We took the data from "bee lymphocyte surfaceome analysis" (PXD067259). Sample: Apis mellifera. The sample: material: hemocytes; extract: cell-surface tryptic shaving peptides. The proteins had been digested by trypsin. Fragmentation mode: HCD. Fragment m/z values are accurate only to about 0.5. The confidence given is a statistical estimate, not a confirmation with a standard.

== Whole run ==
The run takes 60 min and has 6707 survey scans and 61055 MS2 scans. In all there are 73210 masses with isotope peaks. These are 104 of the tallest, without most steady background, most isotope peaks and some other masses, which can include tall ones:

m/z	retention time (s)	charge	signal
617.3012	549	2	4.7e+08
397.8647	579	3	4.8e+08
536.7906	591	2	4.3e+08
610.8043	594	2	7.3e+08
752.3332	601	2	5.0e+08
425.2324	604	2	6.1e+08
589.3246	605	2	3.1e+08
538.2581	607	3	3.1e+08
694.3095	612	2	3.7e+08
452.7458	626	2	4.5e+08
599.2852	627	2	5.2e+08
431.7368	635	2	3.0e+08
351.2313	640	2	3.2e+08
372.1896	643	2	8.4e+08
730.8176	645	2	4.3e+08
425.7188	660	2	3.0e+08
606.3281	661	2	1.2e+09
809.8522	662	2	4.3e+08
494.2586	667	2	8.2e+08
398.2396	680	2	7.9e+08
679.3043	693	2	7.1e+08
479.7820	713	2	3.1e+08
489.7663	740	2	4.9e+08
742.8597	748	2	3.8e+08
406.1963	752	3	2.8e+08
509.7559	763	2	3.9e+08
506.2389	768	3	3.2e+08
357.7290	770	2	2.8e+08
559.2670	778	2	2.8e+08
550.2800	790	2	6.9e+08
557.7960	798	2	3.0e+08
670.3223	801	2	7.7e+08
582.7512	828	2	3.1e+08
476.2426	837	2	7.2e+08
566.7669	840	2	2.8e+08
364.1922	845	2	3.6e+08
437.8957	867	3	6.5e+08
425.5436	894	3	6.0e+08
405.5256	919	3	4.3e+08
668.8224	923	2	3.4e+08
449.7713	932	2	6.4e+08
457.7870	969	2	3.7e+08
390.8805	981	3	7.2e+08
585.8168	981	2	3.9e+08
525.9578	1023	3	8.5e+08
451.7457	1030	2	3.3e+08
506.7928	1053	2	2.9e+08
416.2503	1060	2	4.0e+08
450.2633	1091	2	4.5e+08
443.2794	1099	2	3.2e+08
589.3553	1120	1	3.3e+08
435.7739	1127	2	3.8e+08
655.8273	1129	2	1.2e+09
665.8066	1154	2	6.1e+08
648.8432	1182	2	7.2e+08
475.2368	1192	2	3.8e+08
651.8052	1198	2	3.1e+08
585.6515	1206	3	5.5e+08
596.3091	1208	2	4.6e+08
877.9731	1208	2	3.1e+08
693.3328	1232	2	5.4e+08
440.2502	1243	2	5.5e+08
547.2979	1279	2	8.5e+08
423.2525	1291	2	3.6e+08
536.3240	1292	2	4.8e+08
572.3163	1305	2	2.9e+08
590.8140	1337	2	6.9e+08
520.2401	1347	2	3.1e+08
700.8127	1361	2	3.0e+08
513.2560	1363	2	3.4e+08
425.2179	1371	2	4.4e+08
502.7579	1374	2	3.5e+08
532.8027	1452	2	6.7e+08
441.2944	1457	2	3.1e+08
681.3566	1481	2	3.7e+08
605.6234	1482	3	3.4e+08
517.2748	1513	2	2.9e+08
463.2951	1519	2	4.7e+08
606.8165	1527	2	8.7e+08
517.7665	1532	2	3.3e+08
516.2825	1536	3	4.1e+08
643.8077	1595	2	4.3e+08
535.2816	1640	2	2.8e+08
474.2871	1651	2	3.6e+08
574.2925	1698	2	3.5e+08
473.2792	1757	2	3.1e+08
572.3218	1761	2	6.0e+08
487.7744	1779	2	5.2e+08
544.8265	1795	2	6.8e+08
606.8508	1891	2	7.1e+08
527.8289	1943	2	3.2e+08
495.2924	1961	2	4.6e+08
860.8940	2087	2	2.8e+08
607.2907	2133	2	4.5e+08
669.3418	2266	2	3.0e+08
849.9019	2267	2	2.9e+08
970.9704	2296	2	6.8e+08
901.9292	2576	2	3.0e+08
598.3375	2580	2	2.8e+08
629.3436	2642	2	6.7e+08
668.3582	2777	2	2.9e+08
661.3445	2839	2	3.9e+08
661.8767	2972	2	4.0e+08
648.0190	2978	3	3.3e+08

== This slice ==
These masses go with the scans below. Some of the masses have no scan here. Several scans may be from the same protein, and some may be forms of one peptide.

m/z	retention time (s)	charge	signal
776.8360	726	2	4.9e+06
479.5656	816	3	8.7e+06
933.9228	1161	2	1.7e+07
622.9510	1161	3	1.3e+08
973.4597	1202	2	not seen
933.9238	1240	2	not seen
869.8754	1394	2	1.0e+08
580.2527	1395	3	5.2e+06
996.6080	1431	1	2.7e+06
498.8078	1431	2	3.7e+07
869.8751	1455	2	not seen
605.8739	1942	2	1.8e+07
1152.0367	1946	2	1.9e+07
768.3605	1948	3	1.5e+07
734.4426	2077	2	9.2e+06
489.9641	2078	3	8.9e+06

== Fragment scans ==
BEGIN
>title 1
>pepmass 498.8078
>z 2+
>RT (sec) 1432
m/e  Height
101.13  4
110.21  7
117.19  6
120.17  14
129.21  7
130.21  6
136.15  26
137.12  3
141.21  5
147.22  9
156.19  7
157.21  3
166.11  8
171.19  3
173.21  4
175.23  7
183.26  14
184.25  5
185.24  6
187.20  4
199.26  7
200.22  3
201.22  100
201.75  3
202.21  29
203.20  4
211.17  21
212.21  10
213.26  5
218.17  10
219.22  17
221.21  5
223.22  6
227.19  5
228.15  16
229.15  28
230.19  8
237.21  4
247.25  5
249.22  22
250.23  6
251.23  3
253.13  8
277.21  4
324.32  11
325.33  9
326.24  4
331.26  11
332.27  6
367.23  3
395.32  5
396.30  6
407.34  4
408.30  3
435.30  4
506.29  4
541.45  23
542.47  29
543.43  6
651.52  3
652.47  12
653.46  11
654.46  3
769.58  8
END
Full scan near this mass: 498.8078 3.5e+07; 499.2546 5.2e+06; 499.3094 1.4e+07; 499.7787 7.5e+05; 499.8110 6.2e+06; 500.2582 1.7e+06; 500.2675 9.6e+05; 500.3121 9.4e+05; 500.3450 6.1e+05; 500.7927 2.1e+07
Peptide call: DIVQPIIAK (secure)
Source protein: Endoplasmic reticulum chaperone BIP (Hsc70-3, A0A7M6URI6)
Identified fragments:
ion	m/z
y1-H2O+	129.21
y1+	147.22
a2+	201.22
b2-H2O+	211.17
y2+	218.17
b2+	229.15
y3+	331.26
y5+	541.45
y6-NH3+	652.47

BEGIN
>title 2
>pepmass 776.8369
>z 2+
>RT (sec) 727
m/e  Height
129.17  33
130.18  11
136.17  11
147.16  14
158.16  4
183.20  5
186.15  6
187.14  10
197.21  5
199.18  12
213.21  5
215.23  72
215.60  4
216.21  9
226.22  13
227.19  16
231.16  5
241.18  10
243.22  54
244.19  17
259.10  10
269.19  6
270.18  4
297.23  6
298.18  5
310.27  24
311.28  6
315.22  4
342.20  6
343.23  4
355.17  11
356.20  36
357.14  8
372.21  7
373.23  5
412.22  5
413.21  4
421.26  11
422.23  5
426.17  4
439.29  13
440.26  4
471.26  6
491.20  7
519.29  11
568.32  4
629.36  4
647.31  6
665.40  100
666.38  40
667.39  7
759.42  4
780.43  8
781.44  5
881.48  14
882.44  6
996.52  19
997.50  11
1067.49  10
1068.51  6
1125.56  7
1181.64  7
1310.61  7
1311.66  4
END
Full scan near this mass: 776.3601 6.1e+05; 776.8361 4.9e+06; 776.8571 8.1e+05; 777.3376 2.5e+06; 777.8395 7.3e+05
Peptide call: LEENADTDPEEYK (secure)
Source protein: Endoplasmic reticulum chaperone BIP (Hsc70-3, A0A7M6URI6)
Identified fragments:
ion	m/z
y1-H2O+	129.17
imm. Y	136.17
y1+	147.16
a2+	215.23
b2-NH3+	226.22
b2+	243.22
y2+	310.27
b3+	372.21
y3-H2O+	421.26
y3+	439.29
y3+ M+1	440.26
y4+	568.32
y5+	665.40
y5+ M+1	666.38
y6+	780.43
y6+ M+1	781.44
y7+	881.48
y7+ M+1	882.44
y8+	996.52
y8+ M+1	997.50
y9+	1067.49
y9+ M+1	1068.51
y10+	1181.64
y11+	1310.61
y11+ M+1	1311.66

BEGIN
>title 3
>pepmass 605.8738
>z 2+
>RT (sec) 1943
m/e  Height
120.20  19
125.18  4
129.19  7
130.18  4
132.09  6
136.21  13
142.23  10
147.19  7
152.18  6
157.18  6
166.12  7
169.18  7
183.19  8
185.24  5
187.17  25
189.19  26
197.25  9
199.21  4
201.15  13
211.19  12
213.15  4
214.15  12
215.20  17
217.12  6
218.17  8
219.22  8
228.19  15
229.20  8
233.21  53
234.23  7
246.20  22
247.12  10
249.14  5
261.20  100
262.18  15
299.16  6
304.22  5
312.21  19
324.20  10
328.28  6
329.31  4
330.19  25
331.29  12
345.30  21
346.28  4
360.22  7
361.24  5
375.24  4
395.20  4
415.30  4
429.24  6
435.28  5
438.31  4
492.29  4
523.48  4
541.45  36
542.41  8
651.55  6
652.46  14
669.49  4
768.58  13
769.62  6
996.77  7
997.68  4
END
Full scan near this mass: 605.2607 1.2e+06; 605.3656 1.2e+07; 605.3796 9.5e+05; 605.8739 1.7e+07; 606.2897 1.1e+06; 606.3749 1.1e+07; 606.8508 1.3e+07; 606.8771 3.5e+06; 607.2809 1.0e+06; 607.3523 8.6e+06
Relative to scan 1, the neutral mass is about 214.13 Da heavier. Shared peaks include scan 1's y1+, y2+, y3+ and y5+.
Peptide call: LTDIVQPIIAK (secure)
Source protein: Endoplasmic reticulum chaperone BIP (Hsc70-3, A0A7M6URI6)
Identified fragments:
ion	m/z
y1-H2O+	129.19
y1+	147.19
a2+	187.17
b2-H2O+	197.25
y2-NH3+	201.15
b2+	215.20
y2+	218.17
b3-H2O+	312.21
b3+	330.19
y3+	331.29
a4+	415.30
y5+	541.45
b5+	542.41
b6-H2O+ or y6-NH3+	652.46
y6+	669.49
y7+	768.58
y7+ M+1	769.62
y9+	996.77
y9+ M+1	997.68

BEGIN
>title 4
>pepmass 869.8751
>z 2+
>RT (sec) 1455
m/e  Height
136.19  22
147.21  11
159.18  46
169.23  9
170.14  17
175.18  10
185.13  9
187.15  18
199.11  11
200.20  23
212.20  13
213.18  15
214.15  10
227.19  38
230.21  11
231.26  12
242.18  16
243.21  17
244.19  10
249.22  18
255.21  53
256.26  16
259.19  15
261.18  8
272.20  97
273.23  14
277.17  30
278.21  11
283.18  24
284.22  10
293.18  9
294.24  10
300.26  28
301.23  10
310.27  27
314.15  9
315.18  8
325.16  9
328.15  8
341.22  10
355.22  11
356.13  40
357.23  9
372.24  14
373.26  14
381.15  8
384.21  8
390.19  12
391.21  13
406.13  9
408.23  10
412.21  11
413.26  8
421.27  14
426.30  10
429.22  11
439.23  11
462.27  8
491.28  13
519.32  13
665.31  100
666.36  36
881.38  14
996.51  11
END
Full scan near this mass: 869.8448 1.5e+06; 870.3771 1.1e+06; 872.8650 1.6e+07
Compared with scan 2, this peptide measures about 186.08 Da heavier. Shared peaks include that scan's y1+, y2+, y3+, y5+, y7+ and y8+. Shifted by that mass: scan 2's b2+ to 429.22 (b3+ here).
Peptide call: WLEENADTDPEEYK (secure)
Source protein: Endoplasmic reticulum chaperone BIP (Hsc70-3, A0A7M6URI6)
Identified fragments:
ion	m/z
imm. Y	136.19
y1+	147.21
a2+	272.20
y2-NH3+	293.18
b2+	300.26
y2+	310.27
y3-H2O+	421.27
b3+	429.22
y3+	439.23
y5+	665.31
y5+ M+1	666.36
y7+	881.38
y8+	996.51

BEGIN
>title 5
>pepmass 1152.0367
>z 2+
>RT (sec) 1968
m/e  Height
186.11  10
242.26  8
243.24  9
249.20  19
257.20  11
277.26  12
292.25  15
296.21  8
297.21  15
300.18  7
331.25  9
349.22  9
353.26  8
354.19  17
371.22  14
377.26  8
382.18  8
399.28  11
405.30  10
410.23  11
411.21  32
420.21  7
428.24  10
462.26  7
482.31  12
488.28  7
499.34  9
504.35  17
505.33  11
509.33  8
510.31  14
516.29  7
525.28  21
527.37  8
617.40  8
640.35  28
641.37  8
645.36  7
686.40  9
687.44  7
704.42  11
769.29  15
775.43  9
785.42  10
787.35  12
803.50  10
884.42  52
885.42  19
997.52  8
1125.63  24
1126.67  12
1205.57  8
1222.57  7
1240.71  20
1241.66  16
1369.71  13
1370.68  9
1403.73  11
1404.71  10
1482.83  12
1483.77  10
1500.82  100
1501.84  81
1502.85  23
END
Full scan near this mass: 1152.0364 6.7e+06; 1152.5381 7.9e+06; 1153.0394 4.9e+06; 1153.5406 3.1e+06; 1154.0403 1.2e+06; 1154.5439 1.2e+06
Peptide call: LYQGAGGGVPPTGGDDEDLKDEL (secure)
Source protein: Endoplasmic reticulum chaperone BIP (Hsc70-3, A0A7M6URI6)
Identified fragments:
ion	m/z
y2-H2O+	243.24
a2+	249.20
b2+	277.26
a3+	377.26
b3+	405.30
b4+	462.26
y4+	504.35
b5-NH3+	516.29
y5+	617.40
b8-H2O+	686.40
b8+	704.42
a9+	775.43
b9-H2O+	785.42
b9+	803.50
b11+	997.52
y11+	1205.57
y13+	1403.73
y13+ M+1	1404.71
y14-H2O+	1482.83
y14-H2O+ M+1	1483.77
y14+	1500.82
y14+ M+1	1501.84

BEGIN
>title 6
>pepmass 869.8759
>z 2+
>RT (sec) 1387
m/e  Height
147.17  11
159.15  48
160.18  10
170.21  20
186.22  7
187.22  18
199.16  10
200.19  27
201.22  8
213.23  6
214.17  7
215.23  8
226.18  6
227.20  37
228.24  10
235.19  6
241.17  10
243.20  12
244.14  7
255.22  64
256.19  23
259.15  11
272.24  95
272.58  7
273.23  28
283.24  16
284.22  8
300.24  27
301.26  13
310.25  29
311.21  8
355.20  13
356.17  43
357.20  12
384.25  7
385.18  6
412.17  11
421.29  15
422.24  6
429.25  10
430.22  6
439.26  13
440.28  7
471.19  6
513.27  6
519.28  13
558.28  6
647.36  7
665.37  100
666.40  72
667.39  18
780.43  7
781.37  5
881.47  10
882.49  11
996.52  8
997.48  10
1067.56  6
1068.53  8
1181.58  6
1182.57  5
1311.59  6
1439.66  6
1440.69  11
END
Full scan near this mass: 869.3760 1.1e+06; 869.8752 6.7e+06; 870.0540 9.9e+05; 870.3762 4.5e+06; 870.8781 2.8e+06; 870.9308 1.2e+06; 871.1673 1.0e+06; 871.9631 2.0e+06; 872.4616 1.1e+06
Same precursor as scan 4. The peaks in common include scan 4's b2+, b3+, y1+, y2+, y3+, y5+, y7+ and y8+.
Peptide call: WLEENADTDPEEYK (secure)
Source protein: Endoplasmic reticulum chaperone BIP (Hsc70-3, A0A7M6URI6)
Identified fragments:
ion	m/z
y1+	147.17
a2+	272.24
b2+	300.24
y2+	310.25
y3-H2O+	421.29
b3+	429.25
y3+	439.26
b4+	558.28
y5-H2O+	647.36
y5+	665.37
y6+	780.43
y7+	881.47
y8+	996.52
y9+	1067.56
y10+	1181.58
y10+ M+1	1182.57
y12+	1439.66

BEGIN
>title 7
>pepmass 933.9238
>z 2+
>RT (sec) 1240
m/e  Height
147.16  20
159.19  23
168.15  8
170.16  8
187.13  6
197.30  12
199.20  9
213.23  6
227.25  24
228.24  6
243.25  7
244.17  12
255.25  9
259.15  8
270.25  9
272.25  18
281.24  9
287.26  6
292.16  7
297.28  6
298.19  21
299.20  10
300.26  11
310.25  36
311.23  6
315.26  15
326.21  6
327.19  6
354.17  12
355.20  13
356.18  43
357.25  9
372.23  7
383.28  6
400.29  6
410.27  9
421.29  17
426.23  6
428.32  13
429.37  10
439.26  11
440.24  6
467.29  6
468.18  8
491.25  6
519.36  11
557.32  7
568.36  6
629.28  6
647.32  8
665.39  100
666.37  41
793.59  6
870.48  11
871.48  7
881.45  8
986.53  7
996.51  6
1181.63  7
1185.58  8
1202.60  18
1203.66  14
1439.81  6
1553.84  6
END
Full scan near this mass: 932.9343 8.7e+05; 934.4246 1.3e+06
Relative to scan 6, this peptide measures about 128.10 Da heavier. Recurring here: that scan's y1+, y2+, y3+, y5+, y7+, y8+ and y10+. Shifted by that mass: scan 6's b2+ to 428.32 (b3+ here), b3+ to 557.32 (b4+ here).
Peptide call: KWLEENADTDPEEYK (secure)
Source protein: Endoplasmic reticulum chaperone BIP (Hsc70-3, A0A7M6URI6)
Identified fragments:
ion	m/z
y1+	147.16
imm. W	159.19
a2+	287.26
y2-H2O+	292.16
b2-H2O+	297.28
b2-NH3+	298.19
y2+	310.25
b2+	315.26
a3+	400.29
b3-H2O+	410.27
y3-H2O+	421.29
b3+	428.32
y3+	439.26
b4+	557.32
y4+	568.36
y5-H2O+	647.32
y5+	665.39
y5+ M+1	666.37
b7+	871.48
y7+	881.45
b8+	986.53
y8+	996.51
y10+	1181.63
b10-NH3+	1185.58
b10+	1202.60
b10+ M+1	1203.66

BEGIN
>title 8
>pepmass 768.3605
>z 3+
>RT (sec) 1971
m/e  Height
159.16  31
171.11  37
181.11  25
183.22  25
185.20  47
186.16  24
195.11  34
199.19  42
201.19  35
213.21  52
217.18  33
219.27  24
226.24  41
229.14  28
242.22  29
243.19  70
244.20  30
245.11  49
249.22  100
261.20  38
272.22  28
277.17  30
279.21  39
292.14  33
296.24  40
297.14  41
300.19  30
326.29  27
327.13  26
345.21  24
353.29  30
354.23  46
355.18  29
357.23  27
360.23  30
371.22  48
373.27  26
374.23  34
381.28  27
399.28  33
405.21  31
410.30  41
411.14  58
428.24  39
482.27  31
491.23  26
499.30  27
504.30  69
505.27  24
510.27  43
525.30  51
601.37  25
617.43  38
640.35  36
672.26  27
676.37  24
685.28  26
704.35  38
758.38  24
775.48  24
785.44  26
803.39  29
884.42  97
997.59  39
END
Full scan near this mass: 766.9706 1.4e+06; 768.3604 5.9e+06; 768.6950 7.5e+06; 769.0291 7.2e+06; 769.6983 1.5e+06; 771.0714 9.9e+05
The same neutral mass as scan 5, in a different charge state and at about the same time. Shared peaks include that scan's b2+, b3+, b8+, b9+, b11+, y4+ and y5+.
Peptide call: LYQGAGGGVPPTGGDDEDLKDEL (probable)
Source protein: Endoplasmic reticulum chaperone BIP (Hsc70-3, A0A7M6URI6)
Identified fragments:
ion	m/z
a2+	249.22
y2+	261.20
b2+	277.17
b3+	405.21
b11++	499.30
y4+	504.30
y4+ M+1	505.27
y5+	617.43
a8+	676.37
b8+	704.35
a9+	775.48
b9-H2O+	785.44
b9+	803.39
b11+	997.59

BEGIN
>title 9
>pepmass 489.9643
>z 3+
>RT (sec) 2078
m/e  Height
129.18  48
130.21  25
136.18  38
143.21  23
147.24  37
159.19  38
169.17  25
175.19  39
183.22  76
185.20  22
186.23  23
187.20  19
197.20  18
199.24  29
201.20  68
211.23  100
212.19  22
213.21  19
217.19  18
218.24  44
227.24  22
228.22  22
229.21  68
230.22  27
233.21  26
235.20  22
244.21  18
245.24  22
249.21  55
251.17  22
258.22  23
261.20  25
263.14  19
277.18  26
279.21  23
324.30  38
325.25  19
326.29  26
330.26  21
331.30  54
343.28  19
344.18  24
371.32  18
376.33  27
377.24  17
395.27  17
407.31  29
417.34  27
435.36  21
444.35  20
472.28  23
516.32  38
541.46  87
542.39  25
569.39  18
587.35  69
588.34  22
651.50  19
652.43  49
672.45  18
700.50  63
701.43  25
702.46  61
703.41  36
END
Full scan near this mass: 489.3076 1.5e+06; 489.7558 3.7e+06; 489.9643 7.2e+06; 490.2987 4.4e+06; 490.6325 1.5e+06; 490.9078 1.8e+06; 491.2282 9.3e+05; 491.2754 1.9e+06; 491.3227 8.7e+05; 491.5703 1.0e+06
Against scan 3, this peptide measures about 257.14 Da heavier. Shared peaks include that scan's y1+, y2+, y3+ and y5+. Moved by the same mass: scan 3's b2+ to 472.28 (b4+ here), b3+ to 587.35 (b5+ here).
Peptide call: KELTDIVQPIIAK (secure)
Source protein: Endoplasmic reticulum chaperone BIP (Hsc70-3, A0A7M6URI6)
Identified fragments:
ion	m/z
y1-H2O+	129.18
y1+	147.24
b3++	186.23
y2+	218.24
b2+	258.22
y3+	331.30
a3+	343.28
b3+	371.32
y4+	444.35
b4+	472.28
y5+	541.46
y5+ M+1	542.39
b5-H2O+ or b10++	569.39
b5+	587.35
b5+ M+1	588.34
b6+	700.50
b6+ M+1	701.43

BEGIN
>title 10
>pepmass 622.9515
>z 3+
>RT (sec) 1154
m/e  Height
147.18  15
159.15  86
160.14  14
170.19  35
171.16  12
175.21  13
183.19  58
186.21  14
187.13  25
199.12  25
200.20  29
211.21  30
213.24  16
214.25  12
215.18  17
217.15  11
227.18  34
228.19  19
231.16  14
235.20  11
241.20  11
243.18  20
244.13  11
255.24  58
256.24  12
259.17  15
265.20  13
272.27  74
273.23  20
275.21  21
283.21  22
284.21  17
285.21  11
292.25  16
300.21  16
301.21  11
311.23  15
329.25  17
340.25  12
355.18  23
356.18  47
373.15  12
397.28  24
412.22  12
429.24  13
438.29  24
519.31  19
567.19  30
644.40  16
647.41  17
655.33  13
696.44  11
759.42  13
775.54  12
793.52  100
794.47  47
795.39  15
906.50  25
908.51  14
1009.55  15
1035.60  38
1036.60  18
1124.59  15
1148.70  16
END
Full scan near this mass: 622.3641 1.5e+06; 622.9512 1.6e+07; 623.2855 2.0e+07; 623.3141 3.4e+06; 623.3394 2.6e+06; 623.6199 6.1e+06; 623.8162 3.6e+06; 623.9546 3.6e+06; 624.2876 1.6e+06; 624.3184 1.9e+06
Relative to scan 6, the neutral mass is about 128.10 Da heavier. The peaks in common include that scan's b2+, b3+ and y1+. Shifted by that mass: scan 6's y2+ to 438.29 (y3+ here), y3+ to 567.19 (y4+ here), y5+ to 793.52 (y6+ here), y6+ to 908.51 (y7+ here), y7+ to 1009.55 (y8+ here).
Peptide call: WLEENADTDPEEYKK (secure)
Source protein: Endoplasmic reticulum chaperone BIP (Hsc70-3, A0A7M6URI6)
Identified fragments:
ion	m/z
y1+	147.18
imm. W	159.15
a2+	272.27
y2+	275.21
b2+	300.21
y6++	397.28
b3+	429.24
y3+	438.29
y4+	567.19
y11++ or b5-NH3+	655.33
y5+	696.44
y6+	793.52
y6+ M+1	794.47
y7+	908.51
y8+	1009.55
y9+	1124.59

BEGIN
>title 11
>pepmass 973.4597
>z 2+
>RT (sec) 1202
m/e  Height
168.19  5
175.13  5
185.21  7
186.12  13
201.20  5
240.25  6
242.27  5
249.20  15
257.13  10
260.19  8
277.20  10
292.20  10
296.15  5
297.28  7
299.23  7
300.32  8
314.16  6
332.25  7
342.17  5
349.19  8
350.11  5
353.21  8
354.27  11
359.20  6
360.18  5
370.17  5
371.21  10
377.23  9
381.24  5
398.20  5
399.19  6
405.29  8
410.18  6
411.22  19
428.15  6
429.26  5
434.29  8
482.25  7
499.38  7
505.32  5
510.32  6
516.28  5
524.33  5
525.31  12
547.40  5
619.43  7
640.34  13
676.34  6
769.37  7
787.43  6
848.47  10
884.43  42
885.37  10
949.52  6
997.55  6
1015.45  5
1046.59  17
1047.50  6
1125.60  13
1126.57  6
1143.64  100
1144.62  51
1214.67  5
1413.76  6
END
Relative to scan 5, the neutral mass is about 357.15 Da lighter. Recurring here: scan 5's b2+, b3+ and b11+. Moved by the same mass: that scan's y5+ to 260.19 (y2+ here), y11+ to 848.47 (y8+ here), y13+ to 1046.59 (y10+ here), y14+ to 1143.64 (y11+ here).
Peptide call: LYQGAGGGVPPTGGDDEDLK (probable)
Source protein: Endoplasmic reticulum chaperone BIP (Hsc70-3, A0A7M6URI6)
Identified fragments:
ion	m/z
y2-H2O+	242.27
a2+	249.20
y2+	260.19
b2+	277.20
a3+	377.23
b3+	405.29
a4+	434.29
a5+	505.32
b5-NH3+	516.28
a8+	676.34
y8+	848.47
y9+	949.52
b11+	997.55
y10+	1046.59
y10+ M+1	1047.50
y11-H2O+	1125.60
y11+	1143.64
y11+ M+1	1144.62
y15+	1413.76

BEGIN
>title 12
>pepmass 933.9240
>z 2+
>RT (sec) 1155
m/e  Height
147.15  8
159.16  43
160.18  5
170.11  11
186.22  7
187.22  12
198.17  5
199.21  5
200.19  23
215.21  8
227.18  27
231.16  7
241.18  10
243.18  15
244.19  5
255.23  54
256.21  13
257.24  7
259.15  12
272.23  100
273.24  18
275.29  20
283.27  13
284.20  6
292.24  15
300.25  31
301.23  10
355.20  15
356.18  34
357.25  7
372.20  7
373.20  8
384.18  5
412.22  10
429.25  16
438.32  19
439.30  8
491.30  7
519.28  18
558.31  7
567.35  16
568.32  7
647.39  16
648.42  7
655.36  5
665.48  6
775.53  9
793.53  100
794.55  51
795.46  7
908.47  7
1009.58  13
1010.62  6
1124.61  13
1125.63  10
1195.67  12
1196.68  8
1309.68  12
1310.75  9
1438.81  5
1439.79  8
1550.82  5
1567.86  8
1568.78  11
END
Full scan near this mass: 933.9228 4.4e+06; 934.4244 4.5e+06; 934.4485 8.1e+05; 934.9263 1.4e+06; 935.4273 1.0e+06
Same neutral mass as scan 10, at another charge and at about the same time. Recurring here: that scan's y1+, y2+, y3+, y4+, y6+, y7+, y8+ and y9+.
Peptide call: WLEENADTDPEEYKK (secure)
Source protein: Endoplasmic reticulum chaperone BIP (Hsc70-3, A0A7M6URI6)
Identified fragments:
ion	m/z
y1+	147.15
a2+	272.23
y2+	275.29
b2-NH3+	283.27
b2+	300.25
b3-NH3+	412.22
b3+	429.25
y3+	438.32
y3+ M+1	439.30
b4+	558.31
y4+	567.35
y4+ M+1	568.32
b5-NH3+	655.36
y6-H2O+ or y13-H2O++	775.53
y6+	793.53
y6+ M+1	794.55
y7+	908.47
y8+	1009.58
y8+ M+1	1010.62
y9+	1124.61
y9+ M+1	1125.63
y10+	1195.67
y10+ M+1	1196.68
y11+	1309.68
y11+ M+1	1310.75
y12+	1438.81
y13-NH3+	1550.82
y13+	1567.86

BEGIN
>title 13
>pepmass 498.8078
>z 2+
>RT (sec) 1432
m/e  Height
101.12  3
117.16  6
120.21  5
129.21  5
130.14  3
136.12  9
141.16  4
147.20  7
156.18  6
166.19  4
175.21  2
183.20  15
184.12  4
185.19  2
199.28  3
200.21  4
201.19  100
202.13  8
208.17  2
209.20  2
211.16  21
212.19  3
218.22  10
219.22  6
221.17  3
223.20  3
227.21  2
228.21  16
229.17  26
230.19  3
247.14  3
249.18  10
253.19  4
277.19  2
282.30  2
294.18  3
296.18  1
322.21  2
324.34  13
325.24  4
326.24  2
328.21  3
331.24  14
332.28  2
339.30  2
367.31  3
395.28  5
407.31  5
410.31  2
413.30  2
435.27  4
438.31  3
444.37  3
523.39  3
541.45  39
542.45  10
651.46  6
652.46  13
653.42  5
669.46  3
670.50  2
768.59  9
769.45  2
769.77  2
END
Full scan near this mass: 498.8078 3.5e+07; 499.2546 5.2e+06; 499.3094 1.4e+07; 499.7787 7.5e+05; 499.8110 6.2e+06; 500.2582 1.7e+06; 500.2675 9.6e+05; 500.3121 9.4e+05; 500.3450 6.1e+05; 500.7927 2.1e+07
The same precursor as scan 1 and at about the same time. Shared peaks include scan 1's b2+, y1+, y2+, y3+ and y5+.
Peptide call: DIVQPIIAK (secure)
Source protein: Endoplasmic reticulum chaperone BIP (Hsc70-3, A0A7M6URI6)
Identified fragments:
ion	m/z
y1-H2O+	129.21
y1+	147.20
y2-H2O+	200.21
a2+	201.19
b2-H2O+	211.16
y2+	218.22
b2+	229.17
b3+	328.21
y3+	331.24
b4-H2O+	438.31
y4+	444.37
y5-H2O+	523.39
y5+	541.45
y5+ M+1	542.45
y6-H2O+	651.46
y6-NH3+	652.46
y6-NH3+ M+1	653.42
y6+	669.46
y6+ M+1	670.50
y7+	768.59
y7+ M+1	769.45

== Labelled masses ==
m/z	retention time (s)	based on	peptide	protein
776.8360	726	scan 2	LEENADTDPEEYK	Hsc70-3
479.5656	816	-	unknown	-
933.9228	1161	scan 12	WLEENADTDPEEYKK	Hsc70-3
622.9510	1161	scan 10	WLEENADTDPEEYKK	Hsc70-3
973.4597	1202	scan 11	LYQGAGGGVPPTGGDDEDLK	Hsc70-3
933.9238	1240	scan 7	KWLEENADTDPEEYK	Hsc70-3
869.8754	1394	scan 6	WLEENADTDPEEYK	Hsc70-3
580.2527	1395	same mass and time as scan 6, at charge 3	WLEENADTDPEEYK	Hsc70-3
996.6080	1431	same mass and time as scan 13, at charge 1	DIVQPIIAK	Hsc70-3
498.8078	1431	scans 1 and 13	DIVQPIIAK	Hsc70-3
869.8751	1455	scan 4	WLEENADTDPEEYK	Hsc70-3
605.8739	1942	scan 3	LTDIVQPIIAK	Hsc70-3
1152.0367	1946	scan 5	LYQGAGGGVPPTGGDDEDLKDEL	Hsc70-3
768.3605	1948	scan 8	LYQGAGGGVPPTGGDDEDLKDEL	Hsc70-3
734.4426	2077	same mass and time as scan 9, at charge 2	KELTDIVQPIIAK	Hsc70-3
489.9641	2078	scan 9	KELTDIVQPIIAK	Hsc70-3

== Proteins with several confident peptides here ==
- Scans 1, 2, 3, 4, 5, 6, 7, 8, 9, 10, 11, 12 and 13: 9 peptides of Endoplasmic reticulum chaperone BIP (Hsc70-3, A0A7M6URI6). These scans cover residues 605-620 and 623-658 of its 658 residues.